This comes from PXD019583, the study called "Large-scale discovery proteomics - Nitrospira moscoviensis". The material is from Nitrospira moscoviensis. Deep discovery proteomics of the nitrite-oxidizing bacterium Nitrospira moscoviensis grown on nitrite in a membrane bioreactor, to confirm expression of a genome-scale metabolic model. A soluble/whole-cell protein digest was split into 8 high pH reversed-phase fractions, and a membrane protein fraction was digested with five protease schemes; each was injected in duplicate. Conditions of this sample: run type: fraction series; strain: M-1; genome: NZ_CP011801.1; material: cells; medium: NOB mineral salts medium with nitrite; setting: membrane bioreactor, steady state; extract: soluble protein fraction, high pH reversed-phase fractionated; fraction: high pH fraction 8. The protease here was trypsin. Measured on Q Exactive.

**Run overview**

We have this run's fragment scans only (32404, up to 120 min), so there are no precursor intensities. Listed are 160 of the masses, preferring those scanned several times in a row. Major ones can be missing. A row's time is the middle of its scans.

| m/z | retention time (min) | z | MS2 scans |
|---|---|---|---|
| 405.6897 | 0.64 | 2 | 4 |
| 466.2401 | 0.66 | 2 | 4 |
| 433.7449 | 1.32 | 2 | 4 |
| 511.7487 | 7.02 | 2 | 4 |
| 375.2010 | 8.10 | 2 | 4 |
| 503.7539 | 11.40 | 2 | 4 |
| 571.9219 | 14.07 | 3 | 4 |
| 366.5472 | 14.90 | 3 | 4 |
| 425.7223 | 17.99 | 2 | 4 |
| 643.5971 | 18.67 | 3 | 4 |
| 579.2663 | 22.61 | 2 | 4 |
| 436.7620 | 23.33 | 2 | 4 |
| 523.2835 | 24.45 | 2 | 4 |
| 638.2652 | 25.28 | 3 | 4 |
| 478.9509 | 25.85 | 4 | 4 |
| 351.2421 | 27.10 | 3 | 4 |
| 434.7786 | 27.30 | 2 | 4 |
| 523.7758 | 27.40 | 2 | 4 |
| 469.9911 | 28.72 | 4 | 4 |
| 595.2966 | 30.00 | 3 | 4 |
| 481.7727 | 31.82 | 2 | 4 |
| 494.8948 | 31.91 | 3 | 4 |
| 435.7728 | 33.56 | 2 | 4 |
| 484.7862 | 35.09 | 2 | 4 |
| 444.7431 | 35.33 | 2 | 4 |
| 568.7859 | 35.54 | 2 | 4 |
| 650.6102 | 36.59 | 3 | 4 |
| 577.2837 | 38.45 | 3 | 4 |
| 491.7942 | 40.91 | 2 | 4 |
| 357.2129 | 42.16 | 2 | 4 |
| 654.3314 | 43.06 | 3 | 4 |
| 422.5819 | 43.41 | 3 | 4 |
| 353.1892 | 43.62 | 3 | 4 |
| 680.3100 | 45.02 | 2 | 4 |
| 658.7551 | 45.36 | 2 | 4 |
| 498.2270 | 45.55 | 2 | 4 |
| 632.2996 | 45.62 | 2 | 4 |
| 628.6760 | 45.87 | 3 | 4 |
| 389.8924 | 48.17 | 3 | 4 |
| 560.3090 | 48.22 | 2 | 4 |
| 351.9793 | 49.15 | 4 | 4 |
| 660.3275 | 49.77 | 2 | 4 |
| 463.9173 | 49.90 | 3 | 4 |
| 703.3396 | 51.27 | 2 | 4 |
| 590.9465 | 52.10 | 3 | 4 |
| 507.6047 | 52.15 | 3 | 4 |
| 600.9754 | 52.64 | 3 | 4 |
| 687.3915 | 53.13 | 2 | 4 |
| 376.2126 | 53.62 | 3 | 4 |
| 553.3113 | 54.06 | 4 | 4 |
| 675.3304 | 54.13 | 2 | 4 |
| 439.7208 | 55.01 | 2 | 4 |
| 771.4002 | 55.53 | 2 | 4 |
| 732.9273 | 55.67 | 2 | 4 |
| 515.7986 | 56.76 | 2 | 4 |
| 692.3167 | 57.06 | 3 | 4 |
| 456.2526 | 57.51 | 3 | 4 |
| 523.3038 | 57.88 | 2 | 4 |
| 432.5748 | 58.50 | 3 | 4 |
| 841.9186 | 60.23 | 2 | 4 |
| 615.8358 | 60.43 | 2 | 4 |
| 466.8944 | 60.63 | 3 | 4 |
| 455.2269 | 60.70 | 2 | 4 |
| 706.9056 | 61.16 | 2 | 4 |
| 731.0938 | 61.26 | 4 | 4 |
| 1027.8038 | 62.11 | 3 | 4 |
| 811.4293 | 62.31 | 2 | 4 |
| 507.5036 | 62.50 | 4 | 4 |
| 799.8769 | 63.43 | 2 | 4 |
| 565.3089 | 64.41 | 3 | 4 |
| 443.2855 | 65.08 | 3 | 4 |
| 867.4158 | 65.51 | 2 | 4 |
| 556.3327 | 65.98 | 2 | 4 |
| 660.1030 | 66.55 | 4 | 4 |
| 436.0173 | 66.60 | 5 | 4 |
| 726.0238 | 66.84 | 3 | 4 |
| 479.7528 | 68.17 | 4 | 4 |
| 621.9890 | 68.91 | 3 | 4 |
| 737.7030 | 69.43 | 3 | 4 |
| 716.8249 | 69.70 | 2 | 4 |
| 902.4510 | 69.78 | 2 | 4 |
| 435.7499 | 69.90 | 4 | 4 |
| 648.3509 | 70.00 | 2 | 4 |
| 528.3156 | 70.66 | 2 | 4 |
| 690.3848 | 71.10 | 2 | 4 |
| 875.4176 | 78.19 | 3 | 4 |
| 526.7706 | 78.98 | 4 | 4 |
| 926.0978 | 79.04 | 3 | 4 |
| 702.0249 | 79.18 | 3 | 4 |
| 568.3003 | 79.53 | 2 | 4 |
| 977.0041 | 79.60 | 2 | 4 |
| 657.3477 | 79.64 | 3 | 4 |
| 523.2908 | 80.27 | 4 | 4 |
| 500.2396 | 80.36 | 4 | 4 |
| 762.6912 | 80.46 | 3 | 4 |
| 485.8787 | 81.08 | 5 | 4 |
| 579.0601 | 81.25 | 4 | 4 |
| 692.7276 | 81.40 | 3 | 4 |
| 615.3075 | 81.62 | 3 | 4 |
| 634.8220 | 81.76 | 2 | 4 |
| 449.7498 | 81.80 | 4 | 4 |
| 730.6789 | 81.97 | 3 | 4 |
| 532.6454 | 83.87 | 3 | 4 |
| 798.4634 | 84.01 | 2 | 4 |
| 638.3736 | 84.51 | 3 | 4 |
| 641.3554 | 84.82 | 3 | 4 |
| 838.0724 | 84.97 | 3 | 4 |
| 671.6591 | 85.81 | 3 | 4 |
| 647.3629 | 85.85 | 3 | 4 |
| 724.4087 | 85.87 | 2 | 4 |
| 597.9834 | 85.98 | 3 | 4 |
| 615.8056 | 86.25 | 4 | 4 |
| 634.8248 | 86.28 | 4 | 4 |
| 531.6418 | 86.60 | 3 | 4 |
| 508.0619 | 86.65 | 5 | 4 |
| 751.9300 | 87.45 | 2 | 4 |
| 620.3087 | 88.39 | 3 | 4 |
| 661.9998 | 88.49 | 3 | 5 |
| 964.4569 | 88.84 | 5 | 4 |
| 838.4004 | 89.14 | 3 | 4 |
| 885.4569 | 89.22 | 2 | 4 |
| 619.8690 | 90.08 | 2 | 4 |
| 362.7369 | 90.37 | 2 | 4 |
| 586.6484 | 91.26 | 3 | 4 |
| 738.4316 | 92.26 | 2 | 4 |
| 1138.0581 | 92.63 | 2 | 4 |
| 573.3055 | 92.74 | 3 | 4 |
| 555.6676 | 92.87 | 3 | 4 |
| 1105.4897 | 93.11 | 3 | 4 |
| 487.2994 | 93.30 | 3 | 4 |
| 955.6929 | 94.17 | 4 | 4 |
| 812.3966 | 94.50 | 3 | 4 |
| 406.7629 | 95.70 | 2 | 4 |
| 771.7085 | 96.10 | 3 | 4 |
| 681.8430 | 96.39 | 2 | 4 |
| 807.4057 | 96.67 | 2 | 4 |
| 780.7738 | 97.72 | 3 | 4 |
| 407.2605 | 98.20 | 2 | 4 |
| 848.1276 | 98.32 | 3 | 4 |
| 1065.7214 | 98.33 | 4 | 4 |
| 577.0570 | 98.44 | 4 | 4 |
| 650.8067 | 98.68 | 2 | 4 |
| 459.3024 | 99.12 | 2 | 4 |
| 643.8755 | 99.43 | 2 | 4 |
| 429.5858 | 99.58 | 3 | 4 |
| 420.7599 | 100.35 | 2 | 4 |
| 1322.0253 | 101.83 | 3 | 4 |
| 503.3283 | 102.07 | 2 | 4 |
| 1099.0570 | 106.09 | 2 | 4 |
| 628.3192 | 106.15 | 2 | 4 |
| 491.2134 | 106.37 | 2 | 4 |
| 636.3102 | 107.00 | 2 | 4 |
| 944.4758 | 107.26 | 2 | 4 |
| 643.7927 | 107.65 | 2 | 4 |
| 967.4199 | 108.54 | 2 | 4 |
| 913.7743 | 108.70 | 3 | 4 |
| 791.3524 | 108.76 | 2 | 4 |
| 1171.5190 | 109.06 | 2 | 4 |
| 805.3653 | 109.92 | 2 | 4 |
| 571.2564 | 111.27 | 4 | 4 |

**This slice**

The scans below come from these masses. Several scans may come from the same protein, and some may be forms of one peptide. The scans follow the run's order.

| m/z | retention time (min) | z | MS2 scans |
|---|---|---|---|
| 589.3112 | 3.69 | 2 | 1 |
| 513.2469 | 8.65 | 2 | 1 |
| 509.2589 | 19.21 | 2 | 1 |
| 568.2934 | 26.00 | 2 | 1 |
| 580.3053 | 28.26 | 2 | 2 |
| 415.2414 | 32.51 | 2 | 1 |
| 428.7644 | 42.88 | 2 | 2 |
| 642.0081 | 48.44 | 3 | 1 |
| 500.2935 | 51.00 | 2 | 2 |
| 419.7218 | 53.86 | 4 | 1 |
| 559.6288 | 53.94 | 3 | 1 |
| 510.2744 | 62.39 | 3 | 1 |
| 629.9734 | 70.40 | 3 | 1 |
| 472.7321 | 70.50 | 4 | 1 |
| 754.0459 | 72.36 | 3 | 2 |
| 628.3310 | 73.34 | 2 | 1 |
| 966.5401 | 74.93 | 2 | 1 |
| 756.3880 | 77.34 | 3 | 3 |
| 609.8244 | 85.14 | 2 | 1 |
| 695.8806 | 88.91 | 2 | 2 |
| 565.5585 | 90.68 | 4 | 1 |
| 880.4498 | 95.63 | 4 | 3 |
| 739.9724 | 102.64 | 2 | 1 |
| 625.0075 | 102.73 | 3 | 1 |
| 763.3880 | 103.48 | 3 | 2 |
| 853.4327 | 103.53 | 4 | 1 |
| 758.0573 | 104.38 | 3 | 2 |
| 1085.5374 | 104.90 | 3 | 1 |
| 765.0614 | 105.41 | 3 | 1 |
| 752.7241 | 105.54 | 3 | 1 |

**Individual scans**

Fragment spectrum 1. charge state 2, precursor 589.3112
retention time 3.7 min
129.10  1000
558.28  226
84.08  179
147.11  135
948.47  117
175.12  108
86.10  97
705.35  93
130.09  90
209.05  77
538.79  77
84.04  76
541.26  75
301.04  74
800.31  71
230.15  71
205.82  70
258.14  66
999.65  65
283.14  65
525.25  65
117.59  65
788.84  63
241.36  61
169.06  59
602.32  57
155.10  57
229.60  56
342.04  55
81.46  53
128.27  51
Peptide: TKDKFPANEK
Confidence: almost certain
Source protein: PilZ domain-containing protein (NITMOv2_4057, A0A0K2GHP2)
Interpreted peaks:
- immonium E-H2O, 84.04
- immonium K-NH3, 84.08
- y1-H2O, 129.10
- y1-NH3, 130.09
- y1, 147.11
- b2, 230.15
- y2-H2O, 258.14
- int(PAN), 283.14
- y9(2+), 538.79
- y5-NH3, 541.26
- y5, 558.28
- b5-H2O, 602.32
- y6, 705.35
- y8, 948.47

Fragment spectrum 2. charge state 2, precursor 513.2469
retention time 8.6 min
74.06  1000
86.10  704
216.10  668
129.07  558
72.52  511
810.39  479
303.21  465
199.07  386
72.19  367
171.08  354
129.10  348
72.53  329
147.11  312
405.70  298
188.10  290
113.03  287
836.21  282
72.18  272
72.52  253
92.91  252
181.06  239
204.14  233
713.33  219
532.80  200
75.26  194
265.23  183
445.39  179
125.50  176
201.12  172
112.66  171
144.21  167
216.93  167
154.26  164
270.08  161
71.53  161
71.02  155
Peptide: not identified

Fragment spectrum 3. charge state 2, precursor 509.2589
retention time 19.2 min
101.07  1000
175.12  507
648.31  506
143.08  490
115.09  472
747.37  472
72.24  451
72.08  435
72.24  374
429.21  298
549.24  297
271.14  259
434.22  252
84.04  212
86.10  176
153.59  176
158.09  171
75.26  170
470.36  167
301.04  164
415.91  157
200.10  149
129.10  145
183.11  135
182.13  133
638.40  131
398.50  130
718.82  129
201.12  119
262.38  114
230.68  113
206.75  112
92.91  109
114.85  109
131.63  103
Peptide: AAQVVDC(cam)VR
Confidence: almost certain
Source protein: 4-hydroxy-3-methylbut-2-en-1-yl diphosphate synthase (flavodoxin) (ispG, A0A0K2G879)
Interpreted peaks:
- immonium V, 72.08
- immonium Q-NH3, 84.04
- immonium Q, 101.07
- a2, 115.09
- b2, 143.08
- y1-NH3, 158.09
- y1, 175.12
- int(AQ), 200.10
- b3, 271.14
- y7-H2O(2+), 429.21
- y3, 434.22
- y4, 549.24
- y5, 648.31
- y6, 747.37

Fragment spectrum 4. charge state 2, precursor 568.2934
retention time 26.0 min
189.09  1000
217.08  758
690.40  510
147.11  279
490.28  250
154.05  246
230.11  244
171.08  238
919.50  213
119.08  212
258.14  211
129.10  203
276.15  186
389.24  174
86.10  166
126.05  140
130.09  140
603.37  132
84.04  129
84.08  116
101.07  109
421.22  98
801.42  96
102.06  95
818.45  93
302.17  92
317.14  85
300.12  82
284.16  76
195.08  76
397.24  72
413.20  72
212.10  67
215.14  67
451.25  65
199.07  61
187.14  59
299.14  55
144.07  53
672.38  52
Peptide: SETQSLTLEK
Confidence: almost certain
Source protein: Putative Murein lipoprotein (Modular protein) (NITMOv2_2049, A0A0K2GBY7)
Interpreted peaks:
- immonium E-H2O, 84.04
- immonium K-NH3, 84.08
- immonium L/I, 86.10
- immonium Q, 101.07
- immonium E, 102.06
- y1-H2O, 129.10
- y1-NH3, 130.09
- y1, 147.11
- int(LT-CO), 187.14
- a2, 189.09
- b2-H2O, 199.07
- int(TQ-H2O), 212.10
- int(LT), 215.14
- b2, 217.08
- int(TQ), 230.11
- y2-H2O, 258.14
- y2, 276.15
- int(SLT-H2O), 284.16
- int(TQS-H2O), 299.14
- b3-H2O, 300.12
- int(SLT), 302.17
- int(TQS), 317.14
- y3, 389.24
- y8-H2O(2+), 451.25
- y4, 490.28
- y5, 603.37
- y6, 690.40
- y7-NH3, 801.42
- y7, 818.45
- y8, 919.50

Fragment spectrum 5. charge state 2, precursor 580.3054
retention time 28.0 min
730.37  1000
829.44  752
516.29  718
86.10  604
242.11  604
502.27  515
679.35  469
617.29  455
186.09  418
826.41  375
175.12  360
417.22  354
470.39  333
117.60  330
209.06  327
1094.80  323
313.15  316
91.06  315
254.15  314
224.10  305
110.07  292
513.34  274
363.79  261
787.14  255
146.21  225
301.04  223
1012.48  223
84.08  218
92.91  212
Peptide: ASTAVLDNVNR
Confidence: almost certain
Source protein: PilZ domain-containing protein (NITMOv2_4057, A0A0K2GHP2)
Interpreted peaks:
- immonium L/I, 86.10
- y1, 175.12
- b3-H2O, 242.11
- b4-H2O, 313.15
- y4, 502.27
- y5, 617.29
- y6, 730.37
- y7, 829.44

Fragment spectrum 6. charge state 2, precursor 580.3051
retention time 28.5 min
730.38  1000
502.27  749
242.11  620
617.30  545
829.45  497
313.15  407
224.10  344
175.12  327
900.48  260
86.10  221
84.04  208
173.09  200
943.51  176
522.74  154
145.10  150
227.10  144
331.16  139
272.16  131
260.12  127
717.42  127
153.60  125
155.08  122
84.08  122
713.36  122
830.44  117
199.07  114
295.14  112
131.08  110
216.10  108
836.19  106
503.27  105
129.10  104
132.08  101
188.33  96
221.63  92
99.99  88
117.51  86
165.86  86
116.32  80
The same precursor as scan 5 and at about the same time. Recurring here: that scan's y1, y4, y5, y6 and y7.
Peptide: ASTAVLDNVNR
Confidence: almost certain
Source protein: PilZ domain-containing protein (NITMOv2_4057, A0A0K2GHP2)
Interpreted peaks:
- immonium L/I, 86.10
- a2, 131.08
- int(TA-CO), 145.10
- int(TA-H2O), 155.08
- int(TA), 173.09
- y1, 175.12
- b3-H2O, 242.11
- b3, 260.12
- int(TAV), 272.16
- b4-H2O, 313.15
- b4, 331.16
- y4, 502.27
- y5, 617.30
- y6-NH3, 713.36
- y6, 730.38
- y7, 829.45
- y8, 900.48

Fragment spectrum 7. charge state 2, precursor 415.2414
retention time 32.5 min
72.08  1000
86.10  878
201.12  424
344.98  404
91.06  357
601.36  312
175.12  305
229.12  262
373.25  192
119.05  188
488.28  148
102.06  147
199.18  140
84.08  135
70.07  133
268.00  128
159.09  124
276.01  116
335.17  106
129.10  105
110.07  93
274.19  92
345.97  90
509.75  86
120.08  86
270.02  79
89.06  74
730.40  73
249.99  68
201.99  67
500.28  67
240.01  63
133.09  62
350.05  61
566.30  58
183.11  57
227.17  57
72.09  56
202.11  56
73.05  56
Peptide: VEIDVVR
Confidence: almost certain
Source protein: 4-hydroxy-3-methylbut-2-en-1-yl diphosphate synthase (flavodoxin) (ispG, A0A0K2G879)
Interpreted peaks:
- immonium V, 72.08
- immonium L/I, 86.10
- immonium E, 102.06
- y1, 175.12
- a2, 201.12
- b2, 229.12
- y2, 274.19
- y3, 373.25
- y4, 488.28
- y5, 601.36
- y6, 730.40

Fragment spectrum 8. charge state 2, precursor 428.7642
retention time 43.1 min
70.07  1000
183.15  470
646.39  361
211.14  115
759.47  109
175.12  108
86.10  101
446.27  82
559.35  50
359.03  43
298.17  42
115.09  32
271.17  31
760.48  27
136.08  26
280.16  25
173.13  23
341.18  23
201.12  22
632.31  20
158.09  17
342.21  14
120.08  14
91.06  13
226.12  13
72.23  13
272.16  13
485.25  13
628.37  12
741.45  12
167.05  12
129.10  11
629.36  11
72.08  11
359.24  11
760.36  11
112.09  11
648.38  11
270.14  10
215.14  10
Peptide: PLSISALR
Confidence: highly likely
Source protein: Uncharacterized protein (NITMOv2_4475, A0A0K2GIZ3)
Interpreted peaks:
- immonium P, 70.07
- immonium L/I, 86.10
- immonium R-NH3, 112.09
- y1-NH3, 158.09
- int(LS-CO), 173.13
- y1, 175.12
- a2, 183.15
- int(LS), 201.12
- b2, 211.14
- y2-NH3, 271.17
- int(ISA), 272.16
- b3-H2O, 280.16
- b3, 298.17
- y3-NH3, 342.21
- y3, 359.24
- y4, 446.27
- y5, 559.35
- y6-NH3, 629.36
- y6, 646.39
- y7, 759.47

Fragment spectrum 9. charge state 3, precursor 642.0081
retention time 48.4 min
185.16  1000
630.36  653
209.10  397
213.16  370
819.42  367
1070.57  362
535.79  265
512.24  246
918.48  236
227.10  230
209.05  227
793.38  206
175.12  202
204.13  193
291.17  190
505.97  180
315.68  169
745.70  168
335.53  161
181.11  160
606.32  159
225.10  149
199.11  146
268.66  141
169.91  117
Peptide: LVEEGHQVIVVDNLSSGK as its M+1 isotope
Confidence: highly likely
Interpreted peaks:
- a2, 185.16
- y2, 204.13
- b2, 213.16
- y3, 291.17
- b7, 793.38
- y8, 819.42
- y9, 918.48

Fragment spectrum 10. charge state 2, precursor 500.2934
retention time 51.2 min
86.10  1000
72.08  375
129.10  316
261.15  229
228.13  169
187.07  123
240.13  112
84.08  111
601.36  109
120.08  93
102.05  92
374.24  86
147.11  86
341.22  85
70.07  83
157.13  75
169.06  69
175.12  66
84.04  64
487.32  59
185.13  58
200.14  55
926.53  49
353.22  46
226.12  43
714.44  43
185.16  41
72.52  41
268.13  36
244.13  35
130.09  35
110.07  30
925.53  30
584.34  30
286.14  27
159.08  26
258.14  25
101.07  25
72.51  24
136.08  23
Peptide: EGVINLLNK
Confidence: almost certain
Source protein: Bacterioferritin (bfrB, A0A0K2G8K8)
Interpreted peaks:
- immonium V, 72.08
- immonium E-H2O, 84.04
- immonium K-NH3, 84.08
- immonium L/I, 86.10
- a1, 102.05
- y1-H2O, 129.10
- y1-NH3, 130.09
- y1, 147.11
- a2, 159.08
- b2-H2O, 169.06
- b2, 187.07
- int(IN-CO), 200.14
- int(IN), 228.13
- y2-NH3, 244.13
- a3, 258.14
- y2, 261.15
- b3-H2O, 268.13
- b3, 286.14
- int(INL), 341.22
- y3, 374.24
- y4, 487.32
- y5-NH3, 584.34
- y5, 601.36
- y6, 714.44

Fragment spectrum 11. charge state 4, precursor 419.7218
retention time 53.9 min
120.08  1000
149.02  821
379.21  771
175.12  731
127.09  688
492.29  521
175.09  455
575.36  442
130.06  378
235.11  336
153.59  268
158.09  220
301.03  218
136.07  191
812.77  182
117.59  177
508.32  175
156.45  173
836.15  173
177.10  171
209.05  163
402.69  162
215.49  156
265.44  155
Peptide: AMGSHKPSFQLLGFR
Confidence: about even
Source protein: Citramalate synthase (NITMOv2_4464, A0A0K2GIQ1), if the peptide is right
Interpreted peaks:
- immonium F, 120.08
- y1-NH3, 158.09
- a2, 175.09
- y1, 175.12
- int(SF), 235.11
- y3, 379.21
- y4, 492.29

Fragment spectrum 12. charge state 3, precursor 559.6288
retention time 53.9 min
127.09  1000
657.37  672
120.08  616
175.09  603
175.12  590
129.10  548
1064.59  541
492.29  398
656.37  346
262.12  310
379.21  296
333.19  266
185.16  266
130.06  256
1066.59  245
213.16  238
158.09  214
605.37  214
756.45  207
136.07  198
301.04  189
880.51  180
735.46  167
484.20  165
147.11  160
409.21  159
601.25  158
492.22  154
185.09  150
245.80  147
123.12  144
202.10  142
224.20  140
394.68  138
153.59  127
Peptide: AMGSHKPSFQLLGFR as its M+1 isotope
Confidence: almost certain
Source protein: Citramalate synthase (NITMOv2_4464, A0A0K2GIQ1)
Interpreted peaks:
- immonium F, 120.08
- y1-NH3, 158.09
- a2, 175.09
- y1, 175.12
- y3, 379.21
- b5, 484.20
- y4, 492.29
- y5, 605.37
- y11-H2O(2+), 656.37
- y7, 880.51
- y9, 1064.59

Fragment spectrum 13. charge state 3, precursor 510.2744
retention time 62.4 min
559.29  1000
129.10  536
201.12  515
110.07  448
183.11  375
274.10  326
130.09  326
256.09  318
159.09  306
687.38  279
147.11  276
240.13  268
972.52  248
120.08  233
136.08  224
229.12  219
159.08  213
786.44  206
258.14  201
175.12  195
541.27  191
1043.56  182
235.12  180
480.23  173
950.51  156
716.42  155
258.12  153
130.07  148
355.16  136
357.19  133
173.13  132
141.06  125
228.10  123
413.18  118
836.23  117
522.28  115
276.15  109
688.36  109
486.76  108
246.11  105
Peptide: LDGTVAWVKPWEK
Confidence: almost certain
Source protein: PilZ domain-containing protein (NITMOv2_4057, A0A0K2GHP2)
Interpreted peaks:
- y1-H2O, 129.10
- y2-NH3(2+), 130.07
- y1-NH3, 130.09
- y1, 147.11
- immonium W, 159.09
- a2, 201.12
- b2, 229.12
- int(DGT-H2O), 256.09
- int(AW), 258.12
- a3, 258.14
- int(DGT), 274.10
- y2, 276.15
- int(VAW), 357.19
- int(PWE), 413.18
- y7(2+), 486.76
- y8(2+), 522.28
- y4-H2O, 541.27
- y4, 559.29
- y5, 687.38
- y6, 786.44
- y7, 972.52
- y8, 1043.56

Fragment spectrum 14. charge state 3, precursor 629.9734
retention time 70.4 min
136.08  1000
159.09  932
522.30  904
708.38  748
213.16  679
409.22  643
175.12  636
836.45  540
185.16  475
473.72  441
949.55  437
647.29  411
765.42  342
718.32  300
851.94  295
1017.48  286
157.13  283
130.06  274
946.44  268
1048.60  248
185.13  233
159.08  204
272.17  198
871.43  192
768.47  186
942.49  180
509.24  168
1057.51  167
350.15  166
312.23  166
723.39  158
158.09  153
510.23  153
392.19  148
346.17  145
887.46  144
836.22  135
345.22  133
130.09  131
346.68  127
Peptide: ASDVHHAIDAYWLFSR
Confidence: almost certain
Source protein: 4-hydroxy-3-methylbut-2-en-1-yl diphosphate synthase (flavodoxin) (ispG, A0A0K2G879)
Interpreted peaks:
- immonium Y, 136.08
- int(AI-CO), 157.13
- y1-NH3, 158.09
- b2, 159.08
- immonium W, 159.09
- y1, 175.12
- int(AI), 185.13
- int(YW), 350.15
- y3-NH3, 392.19
- y3, 409.22
- b9(2+), 473.72
- b10(2+), 509.24
- b5, 510.23
- y4, 522.30
- b6, 647.29
- y5, 708.38
- b7, 718.32
- y6, 871.43
- y7, 942.49
- b9, 946.44
- b10, 1017.48
- y8, 1057.51
Looks chimeric with: VLVIAYSAVGIR (2+, m/z 630.89): b2 213.16, b3 312.23, y3 345.22, y7 765.42, y9 949.55

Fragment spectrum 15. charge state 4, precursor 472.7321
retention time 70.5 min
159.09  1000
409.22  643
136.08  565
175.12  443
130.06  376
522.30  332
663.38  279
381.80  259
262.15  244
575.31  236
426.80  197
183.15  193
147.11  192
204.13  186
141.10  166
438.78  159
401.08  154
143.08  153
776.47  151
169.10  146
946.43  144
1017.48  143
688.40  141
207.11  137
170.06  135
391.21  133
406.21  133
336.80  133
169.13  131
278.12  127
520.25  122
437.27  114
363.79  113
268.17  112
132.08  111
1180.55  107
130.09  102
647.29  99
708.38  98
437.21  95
The same neutral mass as scan 14, in a different charge state and at about the same time. The peaks in common include scan 14's b6, b9, b10, y1, y3, y4 and y5.
Peptide: ASDVHHAIDAYWLFSR
Confidence: almost certain
Source protein: 4-hydroxy-3-methylbut-2-en-1-yl diphosphate synthase (flavodoxin) (ispG, A0A0K2G879)
Interpreted peaks:
- immonium Y, 136.08
- immonium W, 159.09
- y1, 175.12
- y2, 262.15
- y3-H2O, 391.21
- y3, 409.22
- y8-H2O(2+), 520.25
- y4, 522.30
- b6, 647.29
- y5, 708.38
- b9, 946.43
- b10, 1017.48
- b11, 1180.55

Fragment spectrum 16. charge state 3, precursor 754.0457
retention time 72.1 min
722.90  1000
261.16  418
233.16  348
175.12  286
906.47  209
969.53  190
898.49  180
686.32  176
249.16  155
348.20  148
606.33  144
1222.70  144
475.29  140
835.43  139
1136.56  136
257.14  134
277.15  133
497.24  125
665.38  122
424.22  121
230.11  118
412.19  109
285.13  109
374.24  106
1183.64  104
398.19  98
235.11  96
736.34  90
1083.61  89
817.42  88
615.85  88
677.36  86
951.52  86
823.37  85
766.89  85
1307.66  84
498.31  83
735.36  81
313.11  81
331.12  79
Peptide: QSDYPLHIGITEAGTAMTGAVK
Confidence: highly likely
Source protein: 4-hydroxy-3-methylbut-2-en-1-yl diphosphate synthase (flavodoxin) (ispG, A0A0K2G879)
Interpreted peaks:
- int(AGT), 230.11
- b3-H2O, 313.11
- b3, 331.12
- int(PLH), 348.20
- y4, 374.24
- b7-H2O(2+), 412.19
- y5, 475.29
- b9-H2O(2+), 497.24
- y6, 606.33
- y7, 677.36
- b6-H2O, 686.32
- y9-H2O, 817.42
- b7-H2O, 823.37
- y9, 835.43
- y10, 906.47
- y12, 1136.56

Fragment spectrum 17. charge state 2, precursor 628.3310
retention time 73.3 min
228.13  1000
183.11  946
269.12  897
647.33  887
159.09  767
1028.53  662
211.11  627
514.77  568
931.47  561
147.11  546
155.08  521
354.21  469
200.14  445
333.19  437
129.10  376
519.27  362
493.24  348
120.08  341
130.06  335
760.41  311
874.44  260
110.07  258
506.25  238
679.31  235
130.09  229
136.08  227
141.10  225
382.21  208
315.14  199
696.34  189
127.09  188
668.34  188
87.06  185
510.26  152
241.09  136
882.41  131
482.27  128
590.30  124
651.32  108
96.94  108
Peptide: INPGNIGAWWK
Confidence: almost certain
Source protein: 4-hydroxy-3-methylbut-2-en-1-yl diphosphate synthase (flavodoxin) (ispG, A0A0K2G879)
Interpreted peaks:
- immonium N, 87.06
- int(PG-CO), 127.09
- y1-H2O, 129.10
- y1-NH3, 130.09
- y1, 147.11
- int(PG), 155.08
- immonium W, 159.09
- a2, 200.14
- b2-NH3, 211.11
- b2, 228.13
- int(NPG), 269.12
- int(GAW), 315.14
- y2, 333.19
- a4, 354.21
- b4, 382.21
- y9-NH3(2+), 506.25
- int(PGNIGA), 510.26
- y9(2+), 514.77
- y3, 519.27
- y4, 590.30
- y5, 647.33
- y6, 760.41
- y7, 874.44
- y8, 931.47
- y9, 1028.53

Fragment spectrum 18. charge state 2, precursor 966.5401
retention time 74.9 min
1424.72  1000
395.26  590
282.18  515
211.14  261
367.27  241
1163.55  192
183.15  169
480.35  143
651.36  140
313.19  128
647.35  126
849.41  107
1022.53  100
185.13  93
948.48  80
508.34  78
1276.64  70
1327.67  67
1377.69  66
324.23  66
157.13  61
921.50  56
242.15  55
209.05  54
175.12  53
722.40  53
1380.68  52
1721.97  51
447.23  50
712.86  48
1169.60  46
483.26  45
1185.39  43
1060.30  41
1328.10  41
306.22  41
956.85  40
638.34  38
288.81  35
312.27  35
Peptide: IPIAIPGTFTGAAAPAPGGPR
Confidence: highly likely
Source protein: Lipoprotein (NITMOv2_4015, A0A0K2GHT1)
Interpreted peaks:
- int(IA-CO), 157.13
- y1, 175.12
- a2, 183.15
- int(IA), 185.13
- b2, 211.14
- int(PIA), 282.18
- b3-H2O, 306.22
- b3, 324.23
- a4, 367.27
- b4, 395.26
- a5, 480.35
- y5, 483.26
- b5, 508.34
- y7, 651.36
- y16(2+), 712.86
- y8, 722.40
- y11, 921.50
- y12, 1022.53
- y13, 1169.60
- y15, 1327.67
- y16, 1424.72

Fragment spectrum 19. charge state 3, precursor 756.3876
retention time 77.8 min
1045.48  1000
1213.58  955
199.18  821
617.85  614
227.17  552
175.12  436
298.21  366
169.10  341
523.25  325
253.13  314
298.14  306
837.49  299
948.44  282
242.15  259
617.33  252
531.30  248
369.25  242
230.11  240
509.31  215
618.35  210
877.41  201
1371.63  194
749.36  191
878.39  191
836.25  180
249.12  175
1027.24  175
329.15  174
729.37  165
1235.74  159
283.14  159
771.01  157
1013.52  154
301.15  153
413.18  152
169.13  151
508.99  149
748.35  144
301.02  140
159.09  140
Peptide: IIAAVSAAAQGTPAPAEMAQWGR
Confidence: highly likely
Source protein: Urate oxidase N-terminal domain-containing protein (NITMOv2_4065, A0A0K2GHX6)
Interpreted peaks:
- immonium W, 159.09
- int(PA), 169.10
- y1, 175.12
- a2, 199.18
- b2, 227.17
- int(SAA), 230.11
- int(AAV), 242.15
- int(PAE), 298.14
- b3, 298.21
- int(SAAA), 301.15
- b4, 369.25
- y9(2+), 523.25
- y6, 748.35
- y7, 877.41
- y8, 948.44
- y9, 1045.48
- y11, 1213.58
- y13, 1371.63

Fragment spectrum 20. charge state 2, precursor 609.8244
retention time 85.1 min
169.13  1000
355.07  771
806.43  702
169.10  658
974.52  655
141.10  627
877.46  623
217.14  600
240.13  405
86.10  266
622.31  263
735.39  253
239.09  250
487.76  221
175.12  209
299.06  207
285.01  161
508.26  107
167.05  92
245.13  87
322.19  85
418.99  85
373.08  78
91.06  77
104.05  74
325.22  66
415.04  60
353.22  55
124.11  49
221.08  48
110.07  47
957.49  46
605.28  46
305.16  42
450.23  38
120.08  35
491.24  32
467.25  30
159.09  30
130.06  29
Peptide: LMPAALNWFR
Confidence: almost certain
Source protein: Urate oxidase N-terminal domain-containing protein (NITMOv2_4065, A0A0K2GHX6)
Interpreted peaks:
- immonium L/I, 86.10
- immonium M, 104.05
- immonium F, 120.08
- int(PA-CO), 141.10
- immonium W, 159.09
- int(PA), 169.10
- y1, 175.12
- a2, 217.14
- int(PAA), 240.13
- b2, 245.13
- y2-NH3, 305.16
- y2, 322.19
- int(PAAL), 353.22
- y8(2+), 487.76
- y3-NH3, 491.24
- y3, 508.26
- y4-NH3, 605.28
- y4, 622.31
- y5, 735.39
- y6, 806.43
- y7, 877.46
- y8-NH3, 957.49
- y8, 974.52

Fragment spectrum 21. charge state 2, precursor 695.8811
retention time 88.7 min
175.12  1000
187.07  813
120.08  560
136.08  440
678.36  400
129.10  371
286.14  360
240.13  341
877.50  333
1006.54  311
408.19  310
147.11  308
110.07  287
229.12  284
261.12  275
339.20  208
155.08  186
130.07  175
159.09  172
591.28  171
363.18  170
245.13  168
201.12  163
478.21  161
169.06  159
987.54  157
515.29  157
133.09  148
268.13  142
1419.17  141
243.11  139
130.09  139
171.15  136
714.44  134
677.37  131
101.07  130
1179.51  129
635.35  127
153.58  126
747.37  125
Peptide: EGVVEYLNQVLK
Confidence: highly likely
Source protein: Bacterioferritin (bfrA, A0A0K2G9N6)
Interpreted peaks:
- immonium Q, 101.07
- y1-H2O, 129.10
- y1-NH3, 130.09
- immonium Y, 136.08
- y1, 147.11
- b2-H2O, 169.06
- b2, 187.07
- b3-H2O, 268.13
- b3, 286.14
- y6, 714.44
- y7, 877.50
- y8, 1006.54

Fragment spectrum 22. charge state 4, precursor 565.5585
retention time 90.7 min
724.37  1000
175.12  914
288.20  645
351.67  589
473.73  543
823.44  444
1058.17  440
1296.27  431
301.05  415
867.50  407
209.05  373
Peptide: AARPAGAEVVDQLNTLIHDIR
Confidence: highly likely
Source protein: histidine kinase (NITMOv2_0515, A0A0K2G7L0)
Interpreted peaks:
- y1, 175.12
- y2, 288.20
- b8, 724.37
- b9, 823.44
- y7, 867.50

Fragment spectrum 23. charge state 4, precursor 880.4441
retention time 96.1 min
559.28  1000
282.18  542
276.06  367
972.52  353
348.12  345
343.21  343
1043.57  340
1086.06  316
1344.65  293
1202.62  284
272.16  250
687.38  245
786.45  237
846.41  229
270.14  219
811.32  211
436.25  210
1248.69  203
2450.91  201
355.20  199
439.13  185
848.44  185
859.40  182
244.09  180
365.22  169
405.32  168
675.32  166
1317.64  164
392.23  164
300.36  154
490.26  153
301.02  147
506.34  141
Peptide: VTVSLAFLDSDQ(deam)AEQQEKLDGTVAWVKPWEK
Confidence: about even
Competing matches: VTVSLAFLDSDQAEQQEKLDGTVAWVKPWEK as its M+1 isotope [less likely]
Either deamidation, or the instrument picked a heavier isotope.
Source protein: PilZ domain-containing protein (NITMOv2_4057, A0A0K2GHP2), if the peptide is right
Interpreted peaks (first sequence):
- int(SLA), 272.16
- b3-H2O, 282.18
- y4, 559.28
- y5, 687.38
- y6, 786.45
- y7, 972.52
- y8, 1043.57
- y18(2+), 1086.06
- y23(2+), 1344.65

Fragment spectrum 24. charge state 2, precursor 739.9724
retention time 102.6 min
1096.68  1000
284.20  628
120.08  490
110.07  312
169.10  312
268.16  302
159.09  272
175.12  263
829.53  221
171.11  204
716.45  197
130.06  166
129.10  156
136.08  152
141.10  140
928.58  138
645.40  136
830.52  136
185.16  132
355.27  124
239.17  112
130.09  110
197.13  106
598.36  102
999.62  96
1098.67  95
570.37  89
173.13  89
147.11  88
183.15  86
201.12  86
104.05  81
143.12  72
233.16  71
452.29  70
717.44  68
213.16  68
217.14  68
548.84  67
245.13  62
Peptide: LGLVPAVIAPFILR
Confidence: almost certain
Source protein: Putative Enoyl-CoA hydratase (NITMOv2_0051, A0A0K2G6E1)
Interpreted peaks:
- immonium F, 120.08
- int(PA-CO), 141.10
- a2, 143.12
- int(PA), 169.10
- b2, 171.11
- y1, 175.12
- int(LV-CO), 185.16
- int(VP), 197.13
- int(LV), 213.16
- int(PF), 245.13
- int(VPA), 268.16
- b3, 284.20
- int(PAVIA), 452.29
- y10(2+), 548.84
- y5, 645.40
- y6, 716.45
- y7, 829.53
- y8, 928.58
- y9, 999.62
- y10, 1096.68

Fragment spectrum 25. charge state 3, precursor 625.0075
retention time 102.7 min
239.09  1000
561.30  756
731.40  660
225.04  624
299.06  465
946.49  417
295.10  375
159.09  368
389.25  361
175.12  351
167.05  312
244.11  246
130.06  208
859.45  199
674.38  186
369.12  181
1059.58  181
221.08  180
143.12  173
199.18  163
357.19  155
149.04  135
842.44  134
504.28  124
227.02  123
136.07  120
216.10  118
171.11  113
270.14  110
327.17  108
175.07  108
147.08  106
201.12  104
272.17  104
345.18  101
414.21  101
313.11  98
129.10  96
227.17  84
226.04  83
Peptide: SSIGLGWLLSQGIGDTLR
Confidence: almost certain
Source protein: 4-hydroxy-3-methylbut-2-en-1-yl diphosphate synthase (flavodoxin) (ispG, A0A0K2G879)
Interpreted peaks:
- int(IG-CO), 143.12
- a2, 147.08
- immonium W, 159.09
- int(IG), 171.11
- b2, 175.07
- y1, 175.12
- int(LL-CO), 199.18
- int(SI), 201.12
- int(SQ), 216.10
- int(LL), 227.17
- int(GW), 244.11
- b3-H2O, 270.14
- b4-H2O, 327.17
- b4, 345.18
- int(LGW), 357.19
- y3, 389.25
- int(GLGW), 414.21
- y4, 504.28
- y5, 561.30
- y6, 674.38
- y7, 731.40
- y8-NH3, 842.44
- y8, 859.45
- y9, 946.49
- y10, 1059.58

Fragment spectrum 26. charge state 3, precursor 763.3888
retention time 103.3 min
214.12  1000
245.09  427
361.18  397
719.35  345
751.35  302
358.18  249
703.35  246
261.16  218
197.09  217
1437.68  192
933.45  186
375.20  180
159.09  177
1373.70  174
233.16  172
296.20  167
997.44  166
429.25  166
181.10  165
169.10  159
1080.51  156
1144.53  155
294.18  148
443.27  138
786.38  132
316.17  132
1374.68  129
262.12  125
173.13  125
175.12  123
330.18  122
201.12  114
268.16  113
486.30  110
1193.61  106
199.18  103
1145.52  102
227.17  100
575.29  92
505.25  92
Peptide: VNFLLSIPM(ox)LFFM(ox)GAGSHFK
Confidence: highly likely
Source protein: Urate oxidase N-terminal domain-containing protein (NITMOv2_4065, A0A0K2GHX6)
Interpreted peaks:
- b2-NH3, 197.09
- b2, 214.12
- y2, 294.18
- int(IPM(ox)), 358.18
- b3, 361.18
- int(NFL), 375.20
- int(PM(ox)LF), 505.25
- y5, 575.29
- y7, 703.35
- y13-CH4SO(2+), 719.35
- y13(2+), 751.35
- y8-CH4SO, 786.38
- y9-CH4SO, 933.45
- y9, 997.44
- y10, 1144.53
- y11-CH4SO, 1193.61
- y13-CH4SO, 1437.68

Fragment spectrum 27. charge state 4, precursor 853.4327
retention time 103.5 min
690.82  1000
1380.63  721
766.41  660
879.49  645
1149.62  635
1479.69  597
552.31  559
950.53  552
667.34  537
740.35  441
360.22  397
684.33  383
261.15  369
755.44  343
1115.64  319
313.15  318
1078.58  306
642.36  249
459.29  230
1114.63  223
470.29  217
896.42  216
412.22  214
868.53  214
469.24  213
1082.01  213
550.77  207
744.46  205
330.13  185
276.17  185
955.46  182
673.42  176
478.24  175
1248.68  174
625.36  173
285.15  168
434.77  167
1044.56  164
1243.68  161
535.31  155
Peptide: RAHFLGGESYFDVPSGAVSNAVAQALVDYLTR
Confidence: highly likely
Source protein: Lipoprotein (NITMOv2_4015, A0A0K2GHT1)
Interpreted peaks:
- y2, 276.17
- int(NAV), 285.15
- int(PSGA), 313.15
- int(PSGAV), 412.22
- b9-H2O(2+), 469.24
- b9(2+), 478.24
- b10-H2O(2+), 550.77
- y4, 552.31
- b5, 625.36
- y5, 667.34
- b12(2+), 690.82
- b13(2+), 740.35
- y6, 766.41
- y7, 879.49
- b17(2+), 896.42
- y8, 950.53
- b9, 955.46
- y9, 1078.58
- b21(2+), 1082.01
- y10, 1149.62
- y11, 1248.68
- b12, 1380.63
- b13, 1479.69

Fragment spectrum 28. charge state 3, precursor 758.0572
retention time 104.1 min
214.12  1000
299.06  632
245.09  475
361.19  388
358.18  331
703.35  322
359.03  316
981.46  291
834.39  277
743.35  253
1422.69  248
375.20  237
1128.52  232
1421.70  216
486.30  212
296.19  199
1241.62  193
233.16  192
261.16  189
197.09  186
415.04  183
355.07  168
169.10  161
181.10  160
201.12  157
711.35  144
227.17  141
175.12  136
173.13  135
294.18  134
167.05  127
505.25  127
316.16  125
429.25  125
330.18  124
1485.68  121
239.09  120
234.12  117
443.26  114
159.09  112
Compared with scan 26, this peptide measures about 15.99 Da lighter. The peaks in common include that scan's b2, b3, y2 and y7. Moved by the same mass, divided by the ion's charge: scan 26's y9 to 981.46, y10 to 1128.52, y13(2+) to 743.35.
Peptide: VNFLLSIPM(ox)LFFMGAGSHFK
Confidence: highly likely
Source protein: Urate oxidase N-terminal domain-containing protein (NITMOv2_4065, A0A0K2GHX6)
Interpreted peaks:
- b2-NH3, 197.09
- b2, 214.12
- y2, 294.18
- int(IPM(ox)), 358.18
- b3, 361.19
- int(NFL), 375.20
- int(PM(ox)LF), 505.25
- y7, 703.35
- y13-CH4SO(2+), 711.35
- y13(2+), 743.35
- y8, 834.39
- y9, 981.46
- y10, 1128.52
- y11, 1241.62
- y13-CH4SO, 1421.70
- y13, 1485.68

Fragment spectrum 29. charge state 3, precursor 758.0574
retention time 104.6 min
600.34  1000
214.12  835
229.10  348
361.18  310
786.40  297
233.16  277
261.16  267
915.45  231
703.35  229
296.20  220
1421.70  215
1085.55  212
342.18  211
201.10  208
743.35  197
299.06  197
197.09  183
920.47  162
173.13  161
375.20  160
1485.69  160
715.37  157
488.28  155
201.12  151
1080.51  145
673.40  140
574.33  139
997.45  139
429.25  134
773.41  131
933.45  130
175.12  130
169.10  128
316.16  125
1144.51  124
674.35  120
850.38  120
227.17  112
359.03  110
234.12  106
Same precursor as scan 28 and at about the same time. A modification may sit on another residue here, which would move the fragments between the two sites. Shared peaks include scan 28's b2, b3, y7, y13 and y13(2+).
Peptide: VNFLLSIPMLFFM(ox)GAGSHFK
Confidence: highly likely
Source protein: Urate oxidase N-terminal domain-containing protein (NITMOv2_4065, A0A0K2GHX6)
Interpreted peaks:
- b2-NH3, 197.09
- b2, 214.12
- int(IPM), 342.18
- b3, 361.18
- int(NFL), 375.20
- int(NFLL), 488.28
- y7, 703.35
- y13(2+), 743.35
- y8, 850.38
- y9-CH4SO, 933.45
- y9, 997.45
- y10-CH4SO, 1080.51
- y10, 1144.51
- y13-CH4SO, 1421.70
- y13, 1485.69

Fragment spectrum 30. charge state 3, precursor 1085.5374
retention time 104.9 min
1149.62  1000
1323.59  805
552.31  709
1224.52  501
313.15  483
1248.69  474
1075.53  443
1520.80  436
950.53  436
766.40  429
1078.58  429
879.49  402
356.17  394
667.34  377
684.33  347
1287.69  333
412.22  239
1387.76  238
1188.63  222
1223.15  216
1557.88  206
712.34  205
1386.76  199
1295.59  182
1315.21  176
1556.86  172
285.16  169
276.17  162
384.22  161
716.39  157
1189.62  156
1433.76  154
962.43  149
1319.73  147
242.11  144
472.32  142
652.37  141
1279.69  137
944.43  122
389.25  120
Against scan 27, the neutral mass is about 156.11 Da lighter. Shared peaks include that scan's y4, y5, y6, y7, y8, y9, y10 and y11. Moved by the same mass: that scan's b12 to 1224.52 (b11 here), b13 to 1323.59 (b12 here).
Peptide: AHFLGGESYFDVPSGAVSNAVAQALVDYLTR
Confidence: almost certain
Source protein: Lipoprotein (NITMOv2_4015, A0A0K2GHT1)
Interpreted peaks:
- int(PSG), 242.11
- y2, 276.17
- int(NAV), 285.16
- int(PSGA), 313.15
- b3, 356.17
- int(AQAL), 384.22
- y3, 389.25
- int(PSGAV), 412.22
- y4, 552.31
- y5, 667.34
- b7, 712.34
- y6, 766.40
- y7, 879.49
- b9-H2O, 944.43
- y8, 950.53
- b9, 962.43
- y9, 1078.58
- y10, 1149.62
- b11, 1224.52
- y11, 1248.69
- y12, 1319.73
- b12, 1323.59
- y13, 1433.76
- y14, 1520.80

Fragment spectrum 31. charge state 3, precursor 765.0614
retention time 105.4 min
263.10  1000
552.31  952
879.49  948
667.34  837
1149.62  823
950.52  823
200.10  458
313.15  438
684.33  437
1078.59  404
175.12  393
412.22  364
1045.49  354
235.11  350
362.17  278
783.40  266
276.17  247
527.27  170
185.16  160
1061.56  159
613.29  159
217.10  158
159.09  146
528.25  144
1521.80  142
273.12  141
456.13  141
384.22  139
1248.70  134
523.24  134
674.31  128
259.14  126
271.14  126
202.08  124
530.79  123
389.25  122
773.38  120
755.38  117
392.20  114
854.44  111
Compared with scan 30, this peptide measures about 961.43 Da lighter. The peaks in common include that scan's y3, y4, y5, y7, y8, y9, y10 and y11. Moved by the same mass: scan 30's b11 to 263.10 (b2 here), b12 to 362.17 (b3 here).
Peptide: FDVPSGAVSNAVAQALVDYLTR
Confidence: almost certain
Source protein: Lipoprotein (NITMOv2_4015, A0A0K2GHT1)
Interpreted peaks:
- y1, 175.12
- int(AQ), 200.10
- int(SN), 202.08
- a2, 235.11
- y2-NH3, 259.14
- b2, 263.10
- int(AQA), 271.14
- int(SNA), 273.12
- y2, 276.17
- int(PSGA), 313.15
- b3, 362.17
- int(AQAL), 384.22
- y3, 389.25
- int(PSGAV), 412.22
- b5-H2O, 528.25
- y9-H2O(2+), 530.79
- y4, 552.31
- y5, 667.34
- b7, 674.31
- b8, 773.38
- y7, 879.49
- y8, 950.52
- b11, 1045.49
- y9-NH3, 1061.56
- y9, 1078.59
- y10, 1149.62
- y11, 1248.70

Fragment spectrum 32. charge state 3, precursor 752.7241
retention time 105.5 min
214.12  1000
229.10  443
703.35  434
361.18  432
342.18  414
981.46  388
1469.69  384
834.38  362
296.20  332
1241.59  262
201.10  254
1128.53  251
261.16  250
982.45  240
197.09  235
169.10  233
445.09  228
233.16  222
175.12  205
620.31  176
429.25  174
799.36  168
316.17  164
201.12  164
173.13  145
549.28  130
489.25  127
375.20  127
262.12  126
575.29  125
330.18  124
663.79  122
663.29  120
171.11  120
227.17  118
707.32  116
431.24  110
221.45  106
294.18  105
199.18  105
Against scan 28, this peptide measures about 16.00 Da lighter. Shared peaks include scan 28's b2, b3, y2, y7, y8, y9, y10 and y11. Shifted by that mass: that scan's y13 to 1469.69.
Peptide: VNFLLSIPMLFFMGAGSHFK
Confidence: almost certain
Source protein: Urate oxidase N-terminal domain-containing protein (NITMOv2_4065, A0A0K2GHX6)
Interpreted peaks:
- int(LS-CO), 173.13
- b2-NH3, 197.09
- int(LL-CO), 199.18
- int(PM-CO), 201.10
- int(LS), 201.12
- b2, 214.12
- int(LL), 227.17
- int(PM), 229.10
- int(FL-CO), 233.16
- int(FL), 261.16
- int(NF), 262.12
- y2, 294.18
- int(IPM), 342.18
- b3, 361.18
- int(NFL), 375.20
- y3, 431.24
- int(PMLF), 489.25
- y5, 575.29
- y7, 703.35
- y8, 834.38
- y9, 981.46
- y10, 1128.53
- y11, 1241.59
- y13, 1469.69

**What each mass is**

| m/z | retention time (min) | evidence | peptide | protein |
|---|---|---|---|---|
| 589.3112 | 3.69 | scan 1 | TKDKFPANEK | PilZ domain-containing protein (A0A0K2GHP2) |
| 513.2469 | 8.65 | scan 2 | no label | - |
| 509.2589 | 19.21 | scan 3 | AAQVVDC(cam)VR | ispG |
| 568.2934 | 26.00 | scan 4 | SETQSLTLEK | Putative Murein lipoprotein (Modular protein) (A0A0K2GBY7) |
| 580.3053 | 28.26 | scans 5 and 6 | ASTAVLDNVNR | PilZ domain-containing protein (A0A0K2GHP2) |
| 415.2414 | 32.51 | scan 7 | VEIDVVR | ispG |
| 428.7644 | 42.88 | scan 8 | PLSISALR | Uncharacterized protein (A0A0K2GIZ3) |
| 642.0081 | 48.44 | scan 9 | LVEEGHQVIVVDNLSSGK as its M+1 isotope | - |
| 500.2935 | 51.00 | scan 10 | EGVINLLNK | bfrB |
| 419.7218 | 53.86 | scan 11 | AMGSHKPSFQLLGFR (uncertain) | Citramalate synthase (A0A0K2GIQ1), if the peptide is right |
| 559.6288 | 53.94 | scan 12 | AMGSHKPSFQLLGFR as its M+1 isotope | Citramalate synthase (A0A0K2GIQ1) |
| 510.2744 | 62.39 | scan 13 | LDGTVAWVKPWEK | PilZ domain-containing protein (A0A0K2GHP2) |
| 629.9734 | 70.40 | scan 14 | ASDVHHAIDAYWLFSR | ispG |
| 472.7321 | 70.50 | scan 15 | ASDVHHAIDAYWLFSR | ispG |
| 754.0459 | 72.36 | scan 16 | QSDYPLHIGITEAGTAMTGAVK | ispG |
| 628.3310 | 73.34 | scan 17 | INPGNIGAWWK | ispG |
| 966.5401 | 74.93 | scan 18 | IPIAIPGTFTGAAAPAPGGPR | Lipoprotein (A0A0K2GHT1) |
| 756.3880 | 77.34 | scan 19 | IIAAVSAAAQGTPAPAEMAQWGR | Urate oxidase N-terminal domain-containing protein (A0A0K2GHX6) |
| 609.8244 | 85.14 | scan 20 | LMPAALNWFR | Urate oxidase N-terminal domain-containing protein (A0A0K2GHX6) |
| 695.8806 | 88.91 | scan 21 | EGVVEYLNQVLK | bfrA |
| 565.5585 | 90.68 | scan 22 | AARPAGAEVVDQLNTLIHDIR | histidine kinase (A0A0K2G7L0) |
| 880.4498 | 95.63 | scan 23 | VTVSLAFLDSDQ(deam)AEQQEKLDGTVAWVKPWEK (only a guess) | PilZ domain-containing protein (A0A0K2GHP2), if the peptide is right |
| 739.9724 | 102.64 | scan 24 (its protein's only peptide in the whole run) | LGLVPAVIAPFILR | Putative Enoyl-CoA hydratase (A0A0K2G6E1) (rests on one peptide) |
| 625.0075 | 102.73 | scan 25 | SSIGLGWLLSQGIGDTLR | ispG |
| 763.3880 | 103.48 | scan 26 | VNFLLSIPM(ox)LFFM(ox)GAGSHFK | Urate oxidase N-terminal domain-containing protein (A0A0K2GHX6) |
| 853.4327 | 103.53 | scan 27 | RAHFLGGESYFDVPSGAVSNAVAQALVDYLTR | Lipoprotein (A0A0K2GHT1) |
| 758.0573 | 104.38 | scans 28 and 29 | VNFLLSIPMLFFM(ox)GAGSHFK | Urate oxidase N-terminal domain-containing protein (A0A0K2GHX6) |
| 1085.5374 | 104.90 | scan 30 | AHFLGGESYFDVPSGAVSNAVAQALVDYLTR | Lipoprotein (A0A0K2GHT1) |
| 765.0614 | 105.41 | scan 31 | FDVPSGAVSNAVAQALVDYLTR | Lipoprotein (A0A0K2GHT1) |
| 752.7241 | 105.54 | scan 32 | VNFLLSIPMLFFMGAGSHFK | Urate oxidase N-terminal domain-containing protein (A0A0K2GHX6) |

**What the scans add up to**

- Scans 1, 5, 6 and 13: 3 peptides of PilZ domain-containing protein (NITMOv2_4057, A0A0K2GHP2). These scans cover residues 39-49, 56-65 and 84-96 of its 128 residues. Scan 23 may belong here too.
- Scans 3, 7, 14, 15, 16, 17 and 25: 6 peptides of 4-hydroxy-3-methylbut-2-en-1-yl diphosphate synthase (flavodoxin) (ispG, A0A0K2G879). These scans cover residues 93-112, 177-232 and 271-277 of its 394 residues.
- Scans 18, 27, 30 and 31: 4 peptides of Lipoprotein (NITMOv2_4015, A0A0K2GHT1). These scans cover residues 25-45 and 64-95 of its 203 residues.
- Scans 19, 20, 26, 28, 29 and 32: 3 peptides of Urate oxidase N-terminal domain-containing protein (NITMOv2_4065, A0A0K2GHX6). These scans cover residues 84-93, 146-168 and 176-195 of its 195 residues.